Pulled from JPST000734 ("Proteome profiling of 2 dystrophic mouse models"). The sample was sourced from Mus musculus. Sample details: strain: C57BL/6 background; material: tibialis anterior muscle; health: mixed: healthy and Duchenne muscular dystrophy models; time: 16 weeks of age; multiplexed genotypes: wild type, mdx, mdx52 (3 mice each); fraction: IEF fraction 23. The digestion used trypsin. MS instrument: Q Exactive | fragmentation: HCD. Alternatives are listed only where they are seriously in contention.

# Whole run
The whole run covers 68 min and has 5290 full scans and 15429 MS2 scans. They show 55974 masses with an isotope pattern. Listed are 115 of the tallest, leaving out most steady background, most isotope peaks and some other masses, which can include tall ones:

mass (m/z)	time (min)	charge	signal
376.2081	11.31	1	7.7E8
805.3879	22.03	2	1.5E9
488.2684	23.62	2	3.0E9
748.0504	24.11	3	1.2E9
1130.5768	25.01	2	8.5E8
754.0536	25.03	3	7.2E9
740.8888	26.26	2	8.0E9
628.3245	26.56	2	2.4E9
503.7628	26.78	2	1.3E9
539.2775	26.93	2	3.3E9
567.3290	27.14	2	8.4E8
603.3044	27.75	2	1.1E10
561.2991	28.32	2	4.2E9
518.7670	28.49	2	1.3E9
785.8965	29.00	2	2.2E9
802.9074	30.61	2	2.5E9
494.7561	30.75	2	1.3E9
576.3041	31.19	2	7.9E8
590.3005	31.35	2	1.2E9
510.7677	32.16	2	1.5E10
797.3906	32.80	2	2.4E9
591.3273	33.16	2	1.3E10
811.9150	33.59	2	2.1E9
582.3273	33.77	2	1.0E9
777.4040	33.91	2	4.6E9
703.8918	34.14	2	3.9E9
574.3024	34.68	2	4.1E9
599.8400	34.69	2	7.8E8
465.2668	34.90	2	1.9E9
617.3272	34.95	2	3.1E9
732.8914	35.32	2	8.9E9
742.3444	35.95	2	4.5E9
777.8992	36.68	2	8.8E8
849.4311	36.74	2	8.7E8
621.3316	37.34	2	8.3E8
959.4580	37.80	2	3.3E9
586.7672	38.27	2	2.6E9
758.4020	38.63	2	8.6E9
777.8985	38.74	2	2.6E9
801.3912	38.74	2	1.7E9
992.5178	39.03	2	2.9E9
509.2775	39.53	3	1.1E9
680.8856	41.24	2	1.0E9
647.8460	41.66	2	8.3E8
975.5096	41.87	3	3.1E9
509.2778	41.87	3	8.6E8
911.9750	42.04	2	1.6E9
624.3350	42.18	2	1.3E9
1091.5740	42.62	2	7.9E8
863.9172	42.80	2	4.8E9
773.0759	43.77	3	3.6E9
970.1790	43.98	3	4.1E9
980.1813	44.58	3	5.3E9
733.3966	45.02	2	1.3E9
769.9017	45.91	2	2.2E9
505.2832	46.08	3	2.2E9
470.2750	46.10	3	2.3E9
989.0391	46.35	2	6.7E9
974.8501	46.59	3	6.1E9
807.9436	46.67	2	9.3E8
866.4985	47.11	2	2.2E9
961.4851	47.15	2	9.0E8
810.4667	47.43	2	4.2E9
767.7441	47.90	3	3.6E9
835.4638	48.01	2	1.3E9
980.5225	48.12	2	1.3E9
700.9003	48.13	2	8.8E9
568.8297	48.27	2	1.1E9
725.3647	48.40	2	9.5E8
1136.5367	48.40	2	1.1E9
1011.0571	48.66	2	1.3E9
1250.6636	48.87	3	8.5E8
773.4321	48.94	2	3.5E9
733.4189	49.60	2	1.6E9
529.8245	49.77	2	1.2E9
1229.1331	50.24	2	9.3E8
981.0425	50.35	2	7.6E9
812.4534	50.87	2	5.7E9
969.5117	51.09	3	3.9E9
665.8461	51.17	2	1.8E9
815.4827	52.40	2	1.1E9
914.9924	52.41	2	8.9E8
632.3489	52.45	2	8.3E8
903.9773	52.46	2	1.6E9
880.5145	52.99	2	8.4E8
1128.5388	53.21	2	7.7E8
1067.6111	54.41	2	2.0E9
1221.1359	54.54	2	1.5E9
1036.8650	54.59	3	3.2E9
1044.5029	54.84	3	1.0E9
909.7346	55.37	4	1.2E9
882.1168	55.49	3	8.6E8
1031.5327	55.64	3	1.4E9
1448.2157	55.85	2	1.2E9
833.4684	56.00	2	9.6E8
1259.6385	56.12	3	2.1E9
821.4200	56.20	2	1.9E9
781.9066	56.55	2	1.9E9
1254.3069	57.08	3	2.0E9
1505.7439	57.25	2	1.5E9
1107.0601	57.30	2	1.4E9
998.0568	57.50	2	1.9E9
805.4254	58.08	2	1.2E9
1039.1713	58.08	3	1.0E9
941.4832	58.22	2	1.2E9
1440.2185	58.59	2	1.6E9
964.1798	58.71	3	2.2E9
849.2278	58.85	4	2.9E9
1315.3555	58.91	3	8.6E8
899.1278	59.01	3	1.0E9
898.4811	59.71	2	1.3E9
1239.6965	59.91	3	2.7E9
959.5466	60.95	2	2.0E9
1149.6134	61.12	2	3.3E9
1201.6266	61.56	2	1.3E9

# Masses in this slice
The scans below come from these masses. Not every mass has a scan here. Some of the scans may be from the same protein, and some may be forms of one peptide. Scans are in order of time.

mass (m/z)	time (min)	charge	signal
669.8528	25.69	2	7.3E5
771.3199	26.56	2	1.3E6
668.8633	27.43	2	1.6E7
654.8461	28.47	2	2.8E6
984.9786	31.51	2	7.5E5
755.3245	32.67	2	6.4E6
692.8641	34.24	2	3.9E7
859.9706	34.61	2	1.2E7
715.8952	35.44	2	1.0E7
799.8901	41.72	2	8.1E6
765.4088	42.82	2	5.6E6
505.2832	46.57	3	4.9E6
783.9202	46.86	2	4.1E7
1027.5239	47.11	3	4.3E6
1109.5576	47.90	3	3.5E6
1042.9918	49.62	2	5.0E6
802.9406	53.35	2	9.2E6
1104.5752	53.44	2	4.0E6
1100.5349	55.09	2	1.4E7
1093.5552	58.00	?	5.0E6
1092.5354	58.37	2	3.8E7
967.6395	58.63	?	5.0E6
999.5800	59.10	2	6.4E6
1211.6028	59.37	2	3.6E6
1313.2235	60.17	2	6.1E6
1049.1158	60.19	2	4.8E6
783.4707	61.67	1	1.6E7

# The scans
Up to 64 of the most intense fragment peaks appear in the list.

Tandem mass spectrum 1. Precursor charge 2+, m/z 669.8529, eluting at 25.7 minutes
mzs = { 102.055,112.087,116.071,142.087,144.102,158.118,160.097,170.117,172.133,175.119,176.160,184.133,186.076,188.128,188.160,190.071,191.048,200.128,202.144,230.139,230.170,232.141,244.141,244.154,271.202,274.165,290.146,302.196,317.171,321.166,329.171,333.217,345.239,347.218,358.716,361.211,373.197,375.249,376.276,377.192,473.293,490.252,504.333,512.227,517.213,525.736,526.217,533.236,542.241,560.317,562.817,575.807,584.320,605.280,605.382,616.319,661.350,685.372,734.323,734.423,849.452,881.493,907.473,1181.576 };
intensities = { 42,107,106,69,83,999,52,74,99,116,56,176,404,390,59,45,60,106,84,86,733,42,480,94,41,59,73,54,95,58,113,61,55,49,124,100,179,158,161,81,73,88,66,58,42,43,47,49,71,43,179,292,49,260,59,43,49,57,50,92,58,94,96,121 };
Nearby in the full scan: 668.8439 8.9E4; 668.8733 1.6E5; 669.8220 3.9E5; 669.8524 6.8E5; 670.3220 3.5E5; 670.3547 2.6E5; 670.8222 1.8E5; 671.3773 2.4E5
Proposed peptides:
  [TMT6plex]-MEDETQK[TMT6plex] (probable)
Labelled peaks:
y1: 376.276
y2: 504.333
y3: 605.382
y4: 734.423
y5: 849.452
b1: 361.211
b2: 490.252
b3: 605.280
b4: 734.323
a1: 333.217
imm. E: 102.055
whole tag: 230.170

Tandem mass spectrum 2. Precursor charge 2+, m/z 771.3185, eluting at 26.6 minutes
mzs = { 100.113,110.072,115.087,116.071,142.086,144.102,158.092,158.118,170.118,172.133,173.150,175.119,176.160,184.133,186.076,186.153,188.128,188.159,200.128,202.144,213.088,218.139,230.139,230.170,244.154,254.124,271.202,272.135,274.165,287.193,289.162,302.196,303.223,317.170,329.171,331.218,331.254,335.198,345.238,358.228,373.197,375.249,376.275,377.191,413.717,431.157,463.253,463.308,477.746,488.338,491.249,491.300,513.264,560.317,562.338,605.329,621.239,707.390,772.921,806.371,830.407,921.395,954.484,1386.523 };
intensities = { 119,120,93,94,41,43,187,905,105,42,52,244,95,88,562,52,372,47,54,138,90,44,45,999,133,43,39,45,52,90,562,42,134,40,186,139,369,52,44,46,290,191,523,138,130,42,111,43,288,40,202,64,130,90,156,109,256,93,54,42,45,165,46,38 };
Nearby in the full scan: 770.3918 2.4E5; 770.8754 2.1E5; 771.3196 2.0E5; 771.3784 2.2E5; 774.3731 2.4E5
Proposed peptides:
  [TMT6plex]-TC[Carbamidomethyl]PW[Dioxidation]DC[Carbamidomethyl]GDGGR (probable)
Labelled peaks:
y1: 175.119
y3: 289.162
y6: 621.239
b1: 331.218
b2: 491.249
b4: 806.371
b5: 921.395
y1-NH3: 158.092
y3-NH3: 272.135
a1: 303.223
a2: 463.253
int PW[Dioxidation]D: 431.157
whole tag: 230.170

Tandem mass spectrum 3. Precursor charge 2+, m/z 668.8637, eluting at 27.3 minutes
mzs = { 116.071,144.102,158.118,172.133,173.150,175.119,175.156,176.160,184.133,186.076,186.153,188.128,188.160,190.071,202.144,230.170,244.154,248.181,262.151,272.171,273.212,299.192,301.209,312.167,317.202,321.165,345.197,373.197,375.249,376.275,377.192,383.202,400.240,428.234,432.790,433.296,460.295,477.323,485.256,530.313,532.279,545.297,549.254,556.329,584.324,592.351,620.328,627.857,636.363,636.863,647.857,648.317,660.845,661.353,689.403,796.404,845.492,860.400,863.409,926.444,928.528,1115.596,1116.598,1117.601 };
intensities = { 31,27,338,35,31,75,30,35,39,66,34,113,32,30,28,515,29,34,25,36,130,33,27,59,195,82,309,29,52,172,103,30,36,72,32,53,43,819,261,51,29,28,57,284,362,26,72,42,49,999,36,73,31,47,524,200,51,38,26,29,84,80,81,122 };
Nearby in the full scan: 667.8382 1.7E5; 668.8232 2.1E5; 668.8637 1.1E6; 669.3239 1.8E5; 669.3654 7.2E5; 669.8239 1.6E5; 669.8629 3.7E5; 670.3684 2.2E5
Proposed peptides:
  [TMT6plex]-DM[Oxidation]GVPDTK[TMT6plex] (confident)
Labelled peaks:
y1: 376.275
y2: 477.323
y3: 592.351
y4: 689.403
y6: 845.492
b1: 345.197
b3: 549.254
b4: 648.317
b6: 860.400
y2-NH3: 460.295
y7-CH4SO: 928.528
b2-CH4SO: 428.234
b3-CH4SO: 485.256
b4-CH4SO: 584.324
b6-CH4SO: 796.404
a1: 317.202
a4: 620.328
p-CH4SO++: 636.863
whole tag: 230.170

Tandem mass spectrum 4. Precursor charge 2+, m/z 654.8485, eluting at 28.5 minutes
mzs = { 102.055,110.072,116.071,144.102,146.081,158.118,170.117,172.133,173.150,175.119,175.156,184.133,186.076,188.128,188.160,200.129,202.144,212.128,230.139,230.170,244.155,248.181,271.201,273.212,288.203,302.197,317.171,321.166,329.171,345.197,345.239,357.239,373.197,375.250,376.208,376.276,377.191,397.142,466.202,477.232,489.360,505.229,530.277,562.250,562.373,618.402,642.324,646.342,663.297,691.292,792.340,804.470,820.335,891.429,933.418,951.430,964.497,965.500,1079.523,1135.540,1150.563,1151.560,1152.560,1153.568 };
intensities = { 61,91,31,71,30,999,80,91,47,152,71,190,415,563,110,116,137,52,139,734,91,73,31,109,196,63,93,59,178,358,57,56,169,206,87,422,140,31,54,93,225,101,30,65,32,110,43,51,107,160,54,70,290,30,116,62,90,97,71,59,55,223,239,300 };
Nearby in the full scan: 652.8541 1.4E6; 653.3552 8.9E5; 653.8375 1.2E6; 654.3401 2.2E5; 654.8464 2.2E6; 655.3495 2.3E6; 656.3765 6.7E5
Proposed peptides:
  [TMT6plex]-DC[Carbamidomethyl]GEELK[TMT6plex] (confident)
Labelled peaks:
y1: 376.276
y2: 489.360
y3: 618.402
y5: 804.470
y6: 964.497
b1: 345.197
b2: 505.229
b3: 562.250
b4: 691.292
b5: 820.335
b6: 933.418
a2: 477.232
a4: 663.297
a5: 792.340
imm. E: 102.055
whole tag: 230.170
y6 iso1: 965.500

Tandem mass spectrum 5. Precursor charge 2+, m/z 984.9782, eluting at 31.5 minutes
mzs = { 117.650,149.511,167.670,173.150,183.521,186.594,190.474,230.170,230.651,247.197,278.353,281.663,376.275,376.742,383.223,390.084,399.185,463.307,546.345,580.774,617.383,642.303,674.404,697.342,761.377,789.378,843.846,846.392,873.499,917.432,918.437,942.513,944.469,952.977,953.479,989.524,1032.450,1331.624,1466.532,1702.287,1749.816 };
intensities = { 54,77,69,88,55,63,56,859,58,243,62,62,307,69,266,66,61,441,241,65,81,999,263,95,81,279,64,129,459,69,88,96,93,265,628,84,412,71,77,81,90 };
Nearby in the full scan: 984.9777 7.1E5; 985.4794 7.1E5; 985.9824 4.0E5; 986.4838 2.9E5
Proposed peptides:
  [TMT6plex]-H[Oxidation]SGDFGADAQGAM[Oxidation]SK[TMT6plex] (probable)
Labelled peaks:
y1: 376.275
y2: 463.307
b1: 383.223
b4: 642.303
b5: 789.378
b6: 846.392
b7: 917.432
b8: 1032.450
y3-CH4SO: 546.345
y4-CH4SO: 617.383
y5-CH4SO: 674.404
y7-CH4SO: 873.499
a5: 761.377
p-CH4SO++: 952.977
whole tag: 230.170

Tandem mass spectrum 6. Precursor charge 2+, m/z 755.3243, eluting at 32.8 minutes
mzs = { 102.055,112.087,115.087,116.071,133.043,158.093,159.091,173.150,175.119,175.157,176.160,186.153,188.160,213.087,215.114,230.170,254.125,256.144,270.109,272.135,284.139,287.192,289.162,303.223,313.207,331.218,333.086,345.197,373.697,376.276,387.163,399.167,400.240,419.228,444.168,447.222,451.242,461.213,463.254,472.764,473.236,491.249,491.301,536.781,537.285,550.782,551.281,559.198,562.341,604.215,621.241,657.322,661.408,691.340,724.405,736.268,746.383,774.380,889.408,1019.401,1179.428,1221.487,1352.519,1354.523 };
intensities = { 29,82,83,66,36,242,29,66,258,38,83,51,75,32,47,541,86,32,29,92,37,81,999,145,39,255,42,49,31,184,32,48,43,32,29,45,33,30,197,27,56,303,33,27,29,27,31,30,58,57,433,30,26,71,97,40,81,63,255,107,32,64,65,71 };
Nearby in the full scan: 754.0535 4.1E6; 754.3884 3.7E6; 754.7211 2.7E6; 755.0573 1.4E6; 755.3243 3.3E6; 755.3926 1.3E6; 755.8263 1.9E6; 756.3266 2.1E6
Against scan 2, the neutral mass is about 31.99 Da lighter. Shared peaks include that scan's b1, b2, y1, y3 and y6. Moved by the same mass: that scan's b4 to 774.380, b5 to 889.408.
Proposed peptides:
  [TMT6plex]-TC[Carbamidomethyl]PWDC[Carbamidomethyl]GDGGR (confident)
Labelled peaks:
y1: 175.119
y3: 289.162
y5: 461.213
y6: 621.241
y7: 736.268
y9: 1019.401
y10: 1179.428
b1: 331.218
b2: 491.249
b4: 774.380
b5: 889.408
b8: 1221.487
y1-NH3: 158.093
y2-NH3: 215.114
y3-NH3: 272.135
y4-NH3: 387.163
y6-NH3: 604.215
b2-H2O: 473.236
a1: 303.223
a2: 463.254
a4: 746.383
int PW-CO: 256.144
int PW: 284.139
int DC[Carbamidomethyl]G: 333.086
int PWD: 399.167
int C[Carbamidomethyl]PW: 444.168
int C[Carbamidomethyl]PWD: 559.198
imm. R-NH3: 112.087
imm. C(cam): 133.043
imm. W: 159.091
whole tag: 230.170

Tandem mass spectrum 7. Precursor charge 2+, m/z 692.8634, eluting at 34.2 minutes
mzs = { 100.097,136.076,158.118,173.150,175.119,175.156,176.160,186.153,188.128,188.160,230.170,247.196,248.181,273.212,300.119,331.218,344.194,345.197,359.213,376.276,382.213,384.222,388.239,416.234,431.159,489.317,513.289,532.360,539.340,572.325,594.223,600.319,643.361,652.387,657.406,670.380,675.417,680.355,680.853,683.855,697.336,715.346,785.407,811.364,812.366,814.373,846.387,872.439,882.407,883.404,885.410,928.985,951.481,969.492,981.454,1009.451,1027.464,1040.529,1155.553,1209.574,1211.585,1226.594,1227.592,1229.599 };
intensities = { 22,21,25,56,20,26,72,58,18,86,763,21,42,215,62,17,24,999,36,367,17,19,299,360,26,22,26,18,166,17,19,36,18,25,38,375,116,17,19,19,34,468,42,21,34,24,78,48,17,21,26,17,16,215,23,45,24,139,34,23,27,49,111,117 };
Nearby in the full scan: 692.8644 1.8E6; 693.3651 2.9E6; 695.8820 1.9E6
Proposed peptides:
  [TMT6plex]-DAPSDMYK[TMT6plex] (confident)
Labelled peaks:
y1: 376.276
y2: 539.340
y3: 670.380
y4: 785.407
y5: 872.439
y6: 969.492
y7: 1040.529
b1: 345.197
b2: 416.234
b3: 513.289
b4: 600.319
b5: 715.346
b6: 846.387
b7: 1009.451
y6-H2O: 951.481
b5-H2O: 697.336
a2: 388.239
a4: 572.325
a7: 981.454
p-H2O++: 683.855
int PSD: 300.119
int PSDM: 431.159
int PSDMY: 594.223
imm. Y: 136.076
whole tag: 230.170

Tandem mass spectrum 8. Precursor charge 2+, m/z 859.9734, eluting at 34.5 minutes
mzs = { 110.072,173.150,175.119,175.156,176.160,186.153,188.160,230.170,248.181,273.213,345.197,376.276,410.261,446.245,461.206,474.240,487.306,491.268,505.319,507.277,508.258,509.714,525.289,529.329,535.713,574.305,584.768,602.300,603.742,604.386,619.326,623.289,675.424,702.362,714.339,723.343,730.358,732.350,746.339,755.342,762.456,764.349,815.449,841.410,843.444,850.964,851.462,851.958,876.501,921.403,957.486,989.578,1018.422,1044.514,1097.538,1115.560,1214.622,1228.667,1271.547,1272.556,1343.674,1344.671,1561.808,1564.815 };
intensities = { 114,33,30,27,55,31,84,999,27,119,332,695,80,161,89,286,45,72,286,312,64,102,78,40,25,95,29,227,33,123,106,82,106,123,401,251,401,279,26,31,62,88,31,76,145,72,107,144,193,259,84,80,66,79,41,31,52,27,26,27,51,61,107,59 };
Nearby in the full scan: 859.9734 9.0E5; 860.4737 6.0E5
Proposed peptides:
  [TMT6plex]-DEQQINSAVEK[TMT6plex] (confident)
Labelled peaks:
y1: 376.276
y2: 505.319
y3: 604.386
y4: 675.424
y5: 762.456
y6: 876.501
y7: 989.578
b1: 345.197
b2: 474.240
b3: 602.300
b4: 730.358
b5: 843.444
b6: 957.486
b7: 1044.514
b8: 1115.560
b9: 1214.622
b10: 1343.674
y2-H2O: 487.306
y9-NH3: 1228.667
b8-H2O: 1097.538
a2: 446.245
a3: 574.305
a4: 702.362
a5: 815.449
p-H2O++: 850.964
p-NH3++: 851.462
whole tag: 230.170
p-NH3++ iso1: 851.958
b10 iso1: 1344.671

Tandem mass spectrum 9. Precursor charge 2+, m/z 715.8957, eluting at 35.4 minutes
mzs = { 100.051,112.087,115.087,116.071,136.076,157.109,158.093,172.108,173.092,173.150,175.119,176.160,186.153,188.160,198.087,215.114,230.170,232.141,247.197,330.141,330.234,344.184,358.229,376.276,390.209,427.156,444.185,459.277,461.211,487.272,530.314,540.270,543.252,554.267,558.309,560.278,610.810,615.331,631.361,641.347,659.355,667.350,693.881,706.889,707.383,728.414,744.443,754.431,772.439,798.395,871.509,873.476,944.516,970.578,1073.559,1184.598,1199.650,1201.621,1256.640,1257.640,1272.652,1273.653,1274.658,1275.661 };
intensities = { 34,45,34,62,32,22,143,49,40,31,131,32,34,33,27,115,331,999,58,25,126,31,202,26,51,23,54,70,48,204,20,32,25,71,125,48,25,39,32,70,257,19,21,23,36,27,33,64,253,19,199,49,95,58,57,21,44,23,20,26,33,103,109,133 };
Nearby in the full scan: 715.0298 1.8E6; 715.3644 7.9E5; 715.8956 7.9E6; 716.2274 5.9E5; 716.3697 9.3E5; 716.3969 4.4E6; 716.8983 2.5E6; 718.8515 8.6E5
Proposed peptides:
  [TMT6plex]-QEATLVVGGDGR (confident)
Labelled peaks:
y1: 175.119
y2: 232.141
y5: 461.211
y6: 560.278
y9: 873.476
y10: 944.516
y11: 1073.559
b1: 358.229
b2: 487.272
b3: 558.309
b4: 659.355
b5: 772.439
b6: 871.509
b7: 970.578
b10: 1199.650
y1-H2O: 157.109
y1-NH3: 158.093
y2-NH3: 215.114
y3-NH3: 330.141
y5-NH3: 444.185
y6-NH3: 543.252
b4-H2O: 641.347
b5-H2O: 754.431
a1: 330.234
a2: 459.277
a3: 530.314
a4: 631.361
a5: 744.443
p-H2O++: 706.889
p-NH3++: 707.383
int AT: 173.092
imm. R-NH3: 112.087
whole tag: 230.170

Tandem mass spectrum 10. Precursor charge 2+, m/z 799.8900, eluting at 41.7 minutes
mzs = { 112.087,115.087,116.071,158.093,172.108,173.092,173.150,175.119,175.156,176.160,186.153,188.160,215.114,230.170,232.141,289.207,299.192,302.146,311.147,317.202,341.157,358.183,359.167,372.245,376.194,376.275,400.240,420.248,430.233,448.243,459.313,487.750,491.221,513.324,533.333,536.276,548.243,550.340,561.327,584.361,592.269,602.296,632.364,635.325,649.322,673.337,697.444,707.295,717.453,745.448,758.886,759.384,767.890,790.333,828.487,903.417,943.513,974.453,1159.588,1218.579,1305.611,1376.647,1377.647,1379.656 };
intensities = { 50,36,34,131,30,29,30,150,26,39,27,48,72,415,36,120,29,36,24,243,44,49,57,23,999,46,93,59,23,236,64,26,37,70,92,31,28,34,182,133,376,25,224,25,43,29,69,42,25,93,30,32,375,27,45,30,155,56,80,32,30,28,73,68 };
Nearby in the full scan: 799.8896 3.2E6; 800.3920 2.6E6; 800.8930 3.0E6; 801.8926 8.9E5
Proposed peptides:
  [TMT6plex]-SMIALM[Oxidation]DTDGSGR (confident)
Labelled peaks:
y1: 175.119
y2: 232.141
y4: 376.194
y5: 491.221
y6: 592.269
y7: 707.295
b1: 317.202
b2: 448.243
b3: 561.327
b4: 632.364
b5: 745.448
y1-NH3: 158.093
y2-NH3: 215.114
y3-NH3: 302.146
y4-H2O: 358.183
y4-NH3: 359.167
y8-CH4SO: 790.333
y9-CH4SO: 903.417
y10-CH4SO: 974.453
y12-CH4SO: 1218.579
b2-H2O: 430.233
b6-CH4SO: 828.487
b7-CH4SO: 943.513
b9-CH4SO: 1159.588
a1: 289.207
a2: 420.248
a3: 533.333
a5: 717.453
p-CH4SO++: 767.890
imm. R-NH3: 112.087
whole tag: 230.170

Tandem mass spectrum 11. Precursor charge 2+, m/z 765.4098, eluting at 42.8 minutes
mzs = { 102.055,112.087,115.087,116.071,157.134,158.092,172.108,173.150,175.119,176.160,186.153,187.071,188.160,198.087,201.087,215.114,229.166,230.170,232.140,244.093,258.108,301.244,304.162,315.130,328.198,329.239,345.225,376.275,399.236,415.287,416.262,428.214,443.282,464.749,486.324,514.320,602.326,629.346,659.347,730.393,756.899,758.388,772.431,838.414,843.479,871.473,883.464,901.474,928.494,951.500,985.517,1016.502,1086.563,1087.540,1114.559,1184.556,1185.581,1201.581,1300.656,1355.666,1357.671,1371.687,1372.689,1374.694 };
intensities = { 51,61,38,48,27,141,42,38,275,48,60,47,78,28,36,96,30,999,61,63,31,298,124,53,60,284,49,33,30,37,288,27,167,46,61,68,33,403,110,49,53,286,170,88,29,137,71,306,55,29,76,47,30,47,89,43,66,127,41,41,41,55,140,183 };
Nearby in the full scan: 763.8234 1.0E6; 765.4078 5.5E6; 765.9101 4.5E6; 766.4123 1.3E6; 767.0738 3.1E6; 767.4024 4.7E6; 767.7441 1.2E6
Proposed peptides: no confident match

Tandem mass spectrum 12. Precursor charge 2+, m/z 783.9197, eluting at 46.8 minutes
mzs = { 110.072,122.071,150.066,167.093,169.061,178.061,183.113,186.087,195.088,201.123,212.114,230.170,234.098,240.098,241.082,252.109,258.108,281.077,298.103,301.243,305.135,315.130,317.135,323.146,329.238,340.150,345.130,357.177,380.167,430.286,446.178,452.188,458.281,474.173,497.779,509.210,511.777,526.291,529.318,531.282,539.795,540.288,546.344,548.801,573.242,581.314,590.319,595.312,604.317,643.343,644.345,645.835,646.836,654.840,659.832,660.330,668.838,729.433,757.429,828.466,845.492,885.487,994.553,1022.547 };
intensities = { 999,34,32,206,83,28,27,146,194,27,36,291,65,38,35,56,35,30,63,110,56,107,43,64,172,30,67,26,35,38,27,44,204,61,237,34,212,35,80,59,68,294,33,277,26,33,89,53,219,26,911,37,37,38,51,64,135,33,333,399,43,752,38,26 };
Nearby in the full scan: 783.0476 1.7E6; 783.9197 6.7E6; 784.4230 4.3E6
Proposed peptides:
  [TMT6plex]-VEADLAGHGQEVL (confident)
Labelled peaks:
b1: 329.238
b2: 458.281
b3: 529.318
b4: 644.345
b5: 757.429
b6: 828.466
b7: 885.487
b8: 1022.547
b8++: 511.777
b9++: 540.288
b10++: 604.317
b11++: 668.838
b9-H2O++: 531.282
b10-H2O++: 595.312
b11-H2O++: 659.832
b11-NH3++: 660.330
a1: 301.243
a2: 430.286
a5: 729.433
a8: 994.553
int GH-CO: 167.093
int GQ: 186.087
int GH: 195.088
int QE-H2O: 240.098
int GHG: 252.109
int QE: 258.108
int GQE: 315.130
int HGQ: 323.146
int QEV: 357.177
int GHGQ: 380.167
int HGQE: 452.188
imm. H: 110.072
whole tag: 230.170

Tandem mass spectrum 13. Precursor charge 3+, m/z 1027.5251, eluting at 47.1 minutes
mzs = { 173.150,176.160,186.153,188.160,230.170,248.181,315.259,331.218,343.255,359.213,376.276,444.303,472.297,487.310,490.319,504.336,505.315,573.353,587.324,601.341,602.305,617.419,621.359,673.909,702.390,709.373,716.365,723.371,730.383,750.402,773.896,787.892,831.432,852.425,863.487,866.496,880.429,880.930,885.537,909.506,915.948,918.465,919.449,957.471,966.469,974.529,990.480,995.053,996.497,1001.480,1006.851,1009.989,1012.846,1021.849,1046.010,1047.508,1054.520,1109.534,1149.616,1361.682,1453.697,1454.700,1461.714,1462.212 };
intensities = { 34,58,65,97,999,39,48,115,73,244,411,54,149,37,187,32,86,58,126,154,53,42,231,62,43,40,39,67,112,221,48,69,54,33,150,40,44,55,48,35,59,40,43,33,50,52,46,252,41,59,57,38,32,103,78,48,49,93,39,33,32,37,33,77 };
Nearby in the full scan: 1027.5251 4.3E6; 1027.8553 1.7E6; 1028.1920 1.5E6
Proposed peptides:
  [TMT6plex]-ELEETSERLEEAGGATSAQIEMNK[TMT6plex] (likely)
Labelled peaks:
y1: 376.276
y2: 490.319
y3: 621.359
y4: 750.402
y5: 863.487
y8: 1149.616
y23++: 1361.682
b1: 359.213
b2: 472.297
b3: 601.341
b4: 730.383
b5: 831.432
b6: 918.465
b7: 1047.508
b8++: 602.305
b10++: 723.371
b11++: 787.892
b14++: 880.429
b15++: 915.948
b16++: 966.469
b17++: 1009.989
b19++: 1109.534
y12-H2O++: 709.373
b16-H2O++: 957.471
b17-NH3++: 1001.480
a1: 331.218
a2: 444.303
a4: 702.390
p-NH3+++: 1021.849
whole tag: 230.170
b14++ iso1: 880.930

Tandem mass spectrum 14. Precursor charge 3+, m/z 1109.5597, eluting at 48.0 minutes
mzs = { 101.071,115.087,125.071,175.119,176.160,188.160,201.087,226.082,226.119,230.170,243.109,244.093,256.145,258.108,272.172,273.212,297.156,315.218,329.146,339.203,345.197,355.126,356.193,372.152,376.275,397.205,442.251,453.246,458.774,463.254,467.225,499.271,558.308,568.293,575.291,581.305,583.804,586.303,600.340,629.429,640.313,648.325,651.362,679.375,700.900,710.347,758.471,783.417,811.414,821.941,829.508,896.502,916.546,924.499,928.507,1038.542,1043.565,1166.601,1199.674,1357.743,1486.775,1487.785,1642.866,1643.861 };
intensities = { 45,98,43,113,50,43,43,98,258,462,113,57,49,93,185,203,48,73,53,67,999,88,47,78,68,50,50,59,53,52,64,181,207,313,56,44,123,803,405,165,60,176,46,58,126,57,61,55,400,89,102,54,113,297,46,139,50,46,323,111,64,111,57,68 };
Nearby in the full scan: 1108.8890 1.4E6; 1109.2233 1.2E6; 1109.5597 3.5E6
Proposed peptides:
  [TMT6plex]-DPGSPQLNQEAMADGVEGTPWSAEK[TMT6plex]PR at M+1 (confident)
Labelled peaks:
y1: 175.119
y2: 272.172
y3: 629.429
y3++: 315.218
y4: 758.471
y5: 829.508
y6: 916.546
y6++: 458.774
y8: 1199.674
y8++: 600.340
y10: 1357.743
y10++: 679.375
y11: 1486.775
y13: 1642.866
y13++: 821.941
b1: 345.197
b2: 442.251
b3: 499.271
b4: 586.303
b6: 811.414
b7: 924.499
b8: 1038.542
b9: 1166.601
b4-H2O: 568.293
a4: 558.308
a6: 783.417
a7: 896.502
int EA: 201.087
int PQ: 226.119
int NQ: 243.109
int ADG: 244.093
int QE: 258.108
int QEA: 329.146
int PQL: 339.203
int QLN: 356.193
int NQE: 372.152
int PQLN: 453.246
int PGSPQ: 467.225
int PQLNQ: 581.305
int PQLNQE: 710.347
int PWSAEK[TMT6plex]: 928.507
imm. Q: 101.071
whole tag: 230.170
y11 iso1: 1487.785
y13 iso1: 1643.861

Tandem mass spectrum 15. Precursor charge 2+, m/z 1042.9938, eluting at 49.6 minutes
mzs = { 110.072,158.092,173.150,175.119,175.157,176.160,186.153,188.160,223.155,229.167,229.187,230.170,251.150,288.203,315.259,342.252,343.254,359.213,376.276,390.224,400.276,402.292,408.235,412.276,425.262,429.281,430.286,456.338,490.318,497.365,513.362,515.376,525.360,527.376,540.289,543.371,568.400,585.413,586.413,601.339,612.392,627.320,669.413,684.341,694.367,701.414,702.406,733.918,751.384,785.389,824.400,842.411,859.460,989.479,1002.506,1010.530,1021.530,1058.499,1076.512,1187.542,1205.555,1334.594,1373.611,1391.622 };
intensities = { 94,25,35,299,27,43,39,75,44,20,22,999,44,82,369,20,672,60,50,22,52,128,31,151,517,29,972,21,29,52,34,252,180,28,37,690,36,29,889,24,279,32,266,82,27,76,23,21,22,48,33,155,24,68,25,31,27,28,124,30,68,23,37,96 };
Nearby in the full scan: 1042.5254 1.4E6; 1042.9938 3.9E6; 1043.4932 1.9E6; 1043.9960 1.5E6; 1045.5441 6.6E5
Proposed peptides:
  [TMT6plex]-LSLC[Trioxidation]GEESFGTGSDHIR (probable)
Labelled peaks:
y1: 175.119
y2: 288.203
y3: 425.262
y4: 540.289
y5: 627.320
y6: 684.341
y7: 785.389
y8: 842.411
y9: 989.479
y10: 1076.512
y11: 1205.555
y12: 1334.594
y13: 1391.622
b1: 343.254
b2: 430.286
b3: 543.371
b4: 694.367
b5: 751.384
y1-NH3: 158.092
y3-NH3: 408.235
y8-H2O: 824.400
y10-H2O: 1058.499
y11-H2O: 1187.542
y13-H2O: 1373.611
b2-H2O: 412.276
b3-H2O: 525.360
a1: 315.259
a2: 402.292
a3: 515.376
int HI-CO: 223.155
int HI: 251.150
imm. H: 110.072
whole tag: 230.170

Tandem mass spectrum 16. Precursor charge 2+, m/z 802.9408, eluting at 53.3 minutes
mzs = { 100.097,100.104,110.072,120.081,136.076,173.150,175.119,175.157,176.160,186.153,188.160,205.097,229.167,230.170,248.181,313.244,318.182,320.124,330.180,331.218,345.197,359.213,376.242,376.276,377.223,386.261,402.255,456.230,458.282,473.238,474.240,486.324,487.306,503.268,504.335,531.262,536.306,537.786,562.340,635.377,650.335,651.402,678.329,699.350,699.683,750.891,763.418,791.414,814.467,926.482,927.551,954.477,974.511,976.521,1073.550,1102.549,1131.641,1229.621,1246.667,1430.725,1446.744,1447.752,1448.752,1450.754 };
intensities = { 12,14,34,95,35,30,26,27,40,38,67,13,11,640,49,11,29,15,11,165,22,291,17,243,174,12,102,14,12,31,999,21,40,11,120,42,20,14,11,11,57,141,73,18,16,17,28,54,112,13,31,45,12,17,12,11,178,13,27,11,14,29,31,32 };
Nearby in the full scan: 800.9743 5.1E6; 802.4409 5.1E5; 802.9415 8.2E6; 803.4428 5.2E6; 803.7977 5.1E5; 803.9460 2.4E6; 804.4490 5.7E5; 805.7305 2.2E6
Proposed peptides:
  [TMT6plex]-EN[Deamidated]GFIYFQK[TMT6plex] (confident)
Labelled peaks:
y1: 376.276
y2: 504.335
y3: 651.402
y4: 814.467
y5: 927.551
y7: 1131.641
y8: 1246.667
b1: 359.213
b2: 474.240
b3: 531.262
b4: 678.329
b5: 791.414
b6: 954.477
y2-H2O: 486.324
y2-NH3: 487.306
b2-H2O: 456.230
a1: 331.218
a3: 503.268
a4: 650.335
a5: 763.418
a6: 926.482
int GF: 205.097
int GFI: 318.182
int N[Deamidated]GF: 320.124
imm. F: 120.081
imm. Y: 136.076
whole tag: 230.170

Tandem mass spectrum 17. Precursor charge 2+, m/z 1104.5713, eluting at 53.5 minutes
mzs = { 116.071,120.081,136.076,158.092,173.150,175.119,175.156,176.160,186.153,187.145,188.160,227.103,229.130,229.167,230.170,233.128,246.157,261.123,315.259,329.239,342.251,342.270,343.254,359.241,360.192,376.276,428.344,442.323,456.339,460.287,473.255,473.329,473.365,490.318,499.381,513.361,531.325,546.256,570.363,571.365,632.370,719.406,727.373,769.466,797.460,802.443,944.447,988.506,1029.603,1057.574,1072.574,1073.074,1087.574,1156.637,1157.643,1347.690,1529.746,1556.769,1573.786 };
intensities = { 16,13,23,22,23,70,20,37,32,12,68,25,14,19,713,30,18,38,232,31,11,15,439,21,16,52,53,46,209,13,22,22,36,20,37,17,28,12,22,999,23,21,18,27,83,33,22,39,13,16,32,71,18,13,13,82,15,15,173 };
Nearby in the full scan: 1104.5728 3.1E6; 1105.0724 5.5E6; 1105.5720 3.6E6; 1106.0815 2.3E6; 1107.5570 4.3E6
Proposed peptides:
  [TMT6plex]-LLDPEPYVGEM[Oxidation]STATLAR (confident)
Labelled peaks:
y1: 175.119
y2: 246.157
y3: 359.241
y4: 460.287
y5: 531.325
y6: 632.370
y7: 719.406
b1: 343.254
b2: 456.339
b3: 571.365
b5: 797.460
b7: 1057.574
b8: 1156.637
y1-NH3: 158.092
y2-NH3: 229.130
y8-CH4SO: 802.443
y10-CH4SO: 988.506
y11-CH4SO: 1087.574
y13-CH4SO: 1347.690
y15-CH4SO: 1573.786
a1: 315.259
a2: 428.344
a5: 769.466
p-CH4SO++: 1072.574
int PE: 227.103
int PY-CO: 233.128
int PY: 261.123
int PYV: 360.192
int PYVGE: 546.256
imm. Y: 136.076
whole tag: 230.170
p-CH4SO++ iso1: 1073.074
b8 iso1: 1157.643

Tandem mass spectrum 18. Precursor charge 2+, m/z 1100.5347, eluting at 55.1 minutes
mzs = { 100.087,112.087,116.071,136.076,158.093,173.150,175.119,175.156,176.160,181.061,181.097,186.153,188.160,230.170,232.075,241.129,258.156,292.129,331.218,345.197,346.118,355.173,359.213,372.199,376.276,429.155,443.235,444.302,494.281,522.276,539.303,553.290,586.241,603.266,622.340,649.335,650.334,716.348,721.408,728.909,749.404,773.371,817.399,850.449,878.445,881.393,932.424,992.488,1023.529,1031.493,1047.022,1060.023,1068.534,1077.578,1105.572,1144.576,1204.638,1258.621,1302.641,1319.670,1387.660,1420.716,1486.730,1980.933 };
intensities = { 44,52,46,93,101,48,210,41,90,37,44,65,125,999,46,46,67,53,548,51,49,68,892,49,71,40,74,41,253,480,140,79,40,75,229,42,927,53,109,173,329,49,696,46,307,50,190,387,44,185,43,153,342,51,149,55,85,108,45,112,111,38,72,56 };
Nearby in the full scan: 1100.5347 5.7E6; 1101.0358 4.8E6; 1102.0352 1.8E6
Proposed peptides:
  [TMT6plex]-EYQVENIVDTLC[Carbamidomethyl]ANM[Oxidation]R (confident)
Labelled peaks:
y1: 175.119
y7: 881.393
b1: 359.213
b2: 522.276
b3: 650.334
b4: 749.404
b5: 878.445
b6: 992.488
b7: 1105.572
b8: 1204.638
b9: 1319.670
b10: 1420.716
y1-NH3: 158.093
y2-CH4SO: 258.156
y3-CH4SO: 372.199
y4-CH4SO: 443.235
y5-CH4SO: 603.266
y6-CH4SO: 716.348
y7-CH4SO: 817.399
y8-CH4SO: 932.424
y9-CH4SO: 1031.493
y10-CH4SO: 1144.576
y11-CH4SO: 1258.621
y12-CH4SO: 1387.660
y13-CH4SO: 1486.730
b9-NH3: 1302.641
a1: 331.218
a2: 494.281
a3: 622.340
a4: 721.408
a5: 850.449
a7: 1077.578
p-CH4SO++: 1068.534
int C[Carbamidomethyl]A: 232.075
int YQ: 292.129
int C[Carbamidomethyl]AN: 346.118
imm. R-NH3: 112.087
imm. Y: 136.076
whole tag: 230.170

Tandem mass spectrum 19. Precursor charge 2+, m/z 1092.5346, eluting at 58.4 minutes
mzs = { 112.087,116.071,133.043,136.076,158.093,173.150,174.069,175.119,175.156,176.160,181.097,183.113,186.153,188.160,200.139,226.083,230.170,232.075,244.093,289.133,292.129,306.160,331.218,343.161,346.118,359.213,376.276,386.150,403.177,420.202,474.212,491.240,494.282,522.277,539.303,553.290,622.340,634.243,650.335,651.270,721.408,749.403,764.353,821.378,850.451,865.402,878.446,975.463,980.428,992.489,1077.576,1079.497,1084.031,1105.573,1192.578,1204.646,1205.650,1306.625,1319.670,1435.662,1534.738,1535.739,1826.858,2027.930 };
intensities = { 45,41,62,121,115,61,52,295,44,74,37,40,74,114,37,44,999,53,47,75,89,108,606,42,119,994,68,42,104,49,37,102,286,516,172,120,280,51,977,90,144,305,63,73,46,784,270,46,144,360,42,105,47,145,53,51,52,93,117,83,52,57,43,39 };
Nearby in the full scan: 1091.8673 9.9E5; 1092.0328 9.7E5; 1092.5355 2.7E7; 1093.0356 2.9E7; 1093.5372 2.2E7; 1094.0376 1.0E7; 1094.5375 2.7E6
Against scan 18, this peptide measures about 16.00 Da lighter. The peaks in common include scan 18's b3, b4, b5, b6, b7, b8, b9 and y1. Shifted by that mass: that scan's y7 to 865.402.
Proposed peptides:
  [TMT6plex]-EYQVENIVDTLC[Carbamidomethyl]ANMR (confident)
Labelled peaks:
y1: 175.119
y2: 306.160
y3: 420.202
y4: 491.240
y5: 651.270
y6: 764.353
y7: 865.402
y8: 980.428
y9: 1079.497
y10: 1192.578
y11: 1306.625
y12: 1435.662
y13: 1534.738
b1: 359.213
b2: 522.277
b3: 650.335
b4: 749.403
b5: 878.446
b6: 992.489
b7: 1105.573
b8: 1204.646
b9: 1319.670
y1-NH3: 158.093
y2-NH3: 289.133
y3-NH3: 403.177
y4-NH3: 474.212
y5-NH3: 634.243
b6-NH3: 975.463
a1: 331.218
a2: 494.282
a3: 622.340
a4: 721.408
a5: 850.451
a7: 1077.576
p-NH3++: 1084.031
int EN-H2O: 226.083
int C[Carbamidomethyl]A: 232.075
int EN: 244.093
int YQ: 292.129
int VEN: 343.161
int C[Carbamidomethyl]AN: 346.118
imm. R-NH3: 112.087
imm. C(cam): 133.043
imm. Y: 136.076
whole tag: 230.170
b8 iso1: 1205.650
y13 iso1: 1535.739

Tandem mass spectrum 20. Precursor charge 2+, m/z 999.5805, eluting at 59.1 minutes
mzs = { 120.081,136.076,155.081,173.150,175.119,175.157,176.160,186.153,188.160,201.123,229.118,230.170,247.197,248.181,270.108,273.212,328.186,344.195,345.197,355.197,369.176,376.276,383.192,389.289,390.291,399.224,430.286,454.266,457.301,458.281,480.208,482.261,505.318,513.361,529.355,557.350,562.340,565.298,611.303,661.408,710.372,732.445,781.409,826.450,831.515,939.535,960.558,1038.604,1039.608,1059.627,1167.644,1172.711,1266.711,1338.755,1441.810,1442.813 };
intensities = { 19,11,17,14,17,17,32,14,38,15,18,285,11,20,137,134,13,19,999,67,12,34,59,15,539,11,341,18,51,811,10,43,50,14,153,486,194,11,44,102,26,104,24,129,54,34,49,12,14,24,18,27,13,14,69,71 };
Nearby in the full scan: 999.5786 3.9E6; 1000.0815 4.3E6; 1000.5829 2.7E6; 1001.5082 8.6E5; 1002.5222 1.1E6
Proposed peptides:
  [TMT6plex]-DIVPGDIVEIAVGDK[TMT6plex] (confident)
Labelled peaks:
y1: 376.276
y6: 831.515
y7: 960.558
y8: 1059.627
y9: 1172.711
y12: 1441.810
b1: 345.197
b2: 458.281
b3: 557.350
b6: 826.450
b7: 939.535
b8: 1038.604
b9: 1167.644
a2: 430.286
a3: 529.355
int PG: 155.081
int DI-CO: 201.123
int DI: 229.118
int PGD: 270.108
int DIV: 328.186
int VPGD: 369.176
int PGDI: 383.192
int PGDIV: 482.261
int PGDIVE: 611.303
whole tag: 230.170
b8 iso1: 1039.608
y12 iso1: 1442.813

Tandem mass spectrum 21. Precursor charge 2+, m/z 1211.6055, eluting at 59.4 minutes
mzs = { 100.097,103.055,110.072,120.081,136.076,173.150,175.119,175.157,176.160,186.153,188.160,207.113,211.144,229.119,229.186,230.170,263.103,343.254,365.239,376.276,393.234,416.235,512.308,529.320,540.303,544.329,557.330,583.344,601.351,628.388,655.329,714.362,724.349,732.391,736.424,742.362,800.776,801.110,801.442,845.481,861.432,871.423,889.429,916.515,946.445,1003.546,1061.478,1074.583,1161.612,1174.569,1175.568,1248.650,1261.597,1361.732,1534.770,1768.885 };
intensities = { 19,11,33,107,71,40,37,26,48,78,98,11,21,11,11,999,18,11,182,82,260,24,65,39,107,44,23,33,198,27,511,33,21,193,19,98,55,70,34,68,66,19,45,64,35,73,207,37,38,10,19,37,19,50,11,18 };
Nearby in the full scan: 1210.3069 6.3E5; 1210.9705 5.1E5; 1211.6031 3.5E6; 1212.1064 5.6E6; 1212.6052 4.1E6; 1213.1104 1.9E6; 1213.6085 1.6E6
Proposed peptides:
  [TMT6plex]-YFDSFGDLSSASAIMGN[Ammonia-loss]AK[TMT6plex] (likely)
Labelled peaks:
y1: 376.276
y3: 544.329
y4: 601.351
y5: 732.391
y6: 845.481
y7: 916.515
y8: 1003.546
y9: 1074.583
y10: 1161.612
y11: 1248.650
y12: 1361.732
b1: 393.234
b2: 540.303
b3: 655.329
b4: 742.362
b5: 889.429
b6: 946.445
b7: 1061.478
b8: 1174.569
b9: 1261.597
y4-H2O: 583.344
b4-H2O: 724.349
b5-H2O: 871.423
a1: 365.239
a2: 512.308
a4: 714.362
a5: 861.432
int DL: 229.119
int FD: 263.103
imm. F: 120.081
imm. Y: 136.076
whole tag: 230.170

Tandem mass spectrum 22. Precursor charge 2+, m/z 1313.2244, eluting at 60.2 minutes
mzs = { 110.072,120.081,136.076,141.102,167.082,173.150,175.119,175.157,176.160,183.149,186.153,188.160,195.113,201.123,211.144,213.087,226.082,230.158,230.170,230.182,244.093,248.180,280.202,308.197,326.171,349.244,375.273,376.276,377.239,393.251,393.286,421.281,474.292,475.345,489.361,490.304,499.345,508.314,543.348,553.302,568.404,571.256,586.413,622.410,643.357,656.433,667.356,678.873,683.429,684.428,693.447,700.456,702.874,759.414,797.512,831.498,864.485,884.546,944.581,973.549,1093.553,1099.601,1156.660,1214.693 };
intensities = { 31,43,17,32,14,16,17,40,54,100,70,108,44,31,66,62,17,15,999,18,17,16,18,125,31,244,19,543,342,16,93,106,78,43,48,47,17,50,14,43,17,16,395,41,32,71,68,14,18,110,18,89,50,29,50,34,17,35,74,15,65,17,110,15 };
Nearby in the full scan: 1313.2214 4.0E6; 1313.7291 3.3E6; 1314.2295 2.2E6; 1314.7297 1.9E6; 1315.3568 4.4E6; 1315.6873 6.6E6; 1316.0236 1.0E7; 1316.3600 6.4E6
Proposed peptides:
  [TMT6plex]-FPPLISINENDPDLMNPIK[TMT6plex] (confident)
Labelled peaks:
y1: 376.276
y2: 489.361
y3: 586.413
y4: 700.456
y5: 831.498
y6: 944.581
y8: 1156.660
b1: 377.239
b2: 474.292
b4: 684.428
b5: 797.512
b6: 884.546
y3-H2O: 568.404
y4-NH3: 683.429
a1: 349.244
a3: 543.348
a4: 656.433
int PL-CO: 183.149
int PP: 195.113
int IS: 201.123
int PL: 211.144
int DP: 213.087
int NE-H2O: 226.082
int NE: 244.093
int PPL: 308.197
int PDL: 326.171
int PPLI: 421.281
int PPLIS: 508.314
int PDLMN: 571.256
imm. F: 120.081
whole tag: 230.170

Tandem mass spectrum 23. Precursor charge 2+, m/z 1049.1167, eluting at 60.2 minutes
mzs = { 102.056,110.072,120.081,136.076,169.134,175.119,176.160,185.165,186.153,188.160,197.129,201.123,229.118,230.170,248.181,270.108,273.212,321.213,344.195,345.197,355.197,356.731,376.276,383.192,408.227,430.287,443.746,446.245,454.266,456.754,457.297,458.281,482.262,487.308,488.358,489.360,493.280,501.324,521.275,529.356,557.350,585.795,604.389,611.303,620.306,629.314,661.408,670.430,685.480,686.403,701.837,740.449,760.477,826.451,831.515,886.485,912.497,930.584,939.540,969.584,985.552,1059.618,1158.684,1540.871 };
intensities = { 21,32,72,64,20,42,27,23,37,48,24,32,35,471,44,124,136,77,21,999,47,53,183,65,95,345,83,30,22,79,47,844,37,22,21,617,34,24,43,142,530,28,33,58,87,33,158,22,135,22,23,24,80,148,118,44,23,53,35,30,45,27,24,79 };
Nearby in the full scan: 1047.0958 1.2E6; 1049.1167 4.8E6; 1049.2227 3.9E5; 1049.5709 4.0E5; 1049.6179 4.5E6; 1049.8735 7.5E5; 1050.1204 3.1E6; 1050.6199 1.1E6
Compared with scan 20, this peptide measures about 99.07 Da heavier. Recurring here: that scan's b1, b2, b3, b6 and b7. Moved by the same mass: scan 20's y6 to 930.584 (y7 here), y7 to 1059.618 (y8 here), y8 to 1158.684 (y9 here), y12 to 1540.871 (y13 here).
Proposed peptides:
  [TMT6plex]-DIVPGDIVEIAVGDK[TMT6plex]V (likely)
Labelled peaks:
y7: 930.584
y8: 1059.618
y9: 1158.684
y13: 1540.871
b1: 345.197
b2: 458.281
b3: 557.350
b6: 826.451
b7: 939.540
a2: 430.287
a3: 529.356
int VP-CO: 169.134
int VP: 197.129
int DI-CO: 201.123
int DI: 229.118
int PGD: 270.108
int PGDI: 383.192
int PGDIV: 482.262
int PGDIVE: 611.303
imm. E: 102.056
whole tag: 230.170

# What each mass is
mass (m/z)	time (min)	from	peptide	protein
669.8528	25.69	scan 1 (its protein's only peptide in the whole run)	[TMT6plex]-MEDETQK[TMT6plex]	Pitpnb (rests on one peptide)
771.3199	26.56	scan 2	[TMT6plex]-TC[Carbamidomethyl]PW[Dioxidation]DC[Carbamidomethyl]GDGGR	Tnxb
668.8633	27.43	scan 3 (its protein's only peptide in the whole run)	[TMT6plex]-DM[Oxidation]GVPDTK[TMT6plex]	Slc16a3 (rests on one peptide)
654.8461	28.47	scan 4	[TMT6plex]-DC[Carbamidomethyl]GEELK[TMT6plex]	Tnxb
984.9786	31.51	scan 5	[TMT6plex]-H[Oxidation]SGDFGADAQGAM[Oxidation]SK[TMT6plex]	Mb
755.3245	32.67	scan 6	[TMT6plex]-TC[Carbamidomethyl]PWDC[Carbamidomethyl]GDGGR	Tnxb
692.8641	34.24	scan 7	[TMT6plex]-DAPSDMYK[TMT6plex]	Capn3
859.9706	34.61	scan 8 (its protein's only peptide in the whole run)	[TMT6plex]-DEQQINSAVEK[TMT6plex]	Hsdl2 (rests on one peptide)
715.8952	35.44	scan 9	[TMT6plex]-QEATLVVGGDGR	Pgm1
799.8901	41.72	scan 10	[TMT6plex]-SMIALM[Oxidation]DTDGSGR	Capn3
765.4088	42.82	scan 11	unassigned	-
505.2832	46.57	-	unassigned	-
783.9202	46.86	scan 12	[TMT6plex]-VEADLAGHGQEVL	Mb
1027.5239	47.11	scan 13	[TMT6plex]-ELEETSERLEEAGGATSAQIEMNK[TMT6plex] (uncertain)	-
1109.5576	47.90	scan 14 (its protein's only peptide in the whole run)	[TMT6plex]-DPGSPQLNQEAMADGVEGTPWSAEK[TMT6plex]PR at M+1	Rcsd1 (rests on one peptide)
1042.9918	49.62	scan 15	[TMT6plex]-LSLC[Trioxidation]GEESFGTGSDHIR	Pgm1
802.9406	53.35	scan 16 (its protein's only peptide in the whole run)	[TMT6plex]-EN[Deamidated]GFIYFQK[TMT6plex]	Brox (rests on one peptide)
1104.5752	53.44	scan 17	[TMT6plex]-LLDPEPYVGEM[Oxidation]STATLAR	Cand2
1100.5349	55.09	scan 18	[TMT6plex]-EYQVENIVDTLC[Carbamidomethyl]ANM[Oxidation]R	Cand2
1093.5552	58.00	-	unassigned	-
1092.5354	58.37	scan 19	[TMT6plex]-EYQVENIVDTLC[Carbamidomethyl]ANMR	Cand2
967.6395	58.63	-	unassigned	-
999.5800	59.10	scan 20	[TMT6plex]-DIVPGDIVEIAVGDK[TMT6plex]	Atp2a2
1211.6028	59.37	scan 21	[TMT6plex]-YFDSFGDLSSASAIMGN[Ammonia-loss]AK[TMT6plex] (uncertain)	Hbb-b1 (or a close relative), if the peptide is right
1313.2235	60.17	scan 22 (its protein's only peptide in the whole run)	[TMT6plex]-FPPLISINENDPDLMNPIK[TMT6plex]	Mtnd5 (rests on one peptide)
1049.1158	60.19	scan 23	[TMT6plex]-DIVPGDIVEIAVGDK[TMT6plex]V (uncertain)	Atp2a2, if the peptide is right
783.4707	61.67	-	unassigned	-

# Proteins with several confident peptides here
- Scans 2, 4 and 6: 2 peptides of Tenascin XB (Tnxb, A0A5F8MPH8). These scans cover residues 328-338 and 4141-4147 of its 4356 residues.
- Scans 5 and 12: 2 peptides of Myoglobin (Mb, P04247). These scans cover residues 18-30 and 120-134 of its 154 residues.
- Scans 7 and 10: 2 peptides of Calpain-3 (Capn3, Q64691). These scans cover residues 243-250 and 699-711 of its 821 residues.
- Scans 9 and 15: 2 peptides of Phosphoglucomutase-1 (Pgm1, Q9D0F9). These scans cover residues 53-64 and 371-387 of its 562 residues.
- Scans 17, 18 and 19: 2 peptides of Cullin-associated NEDD8-dissociated protein 2 (Cand2, Q6ZQ73). These scans cover residues 81-96 and 559-576 of its 1235 residues.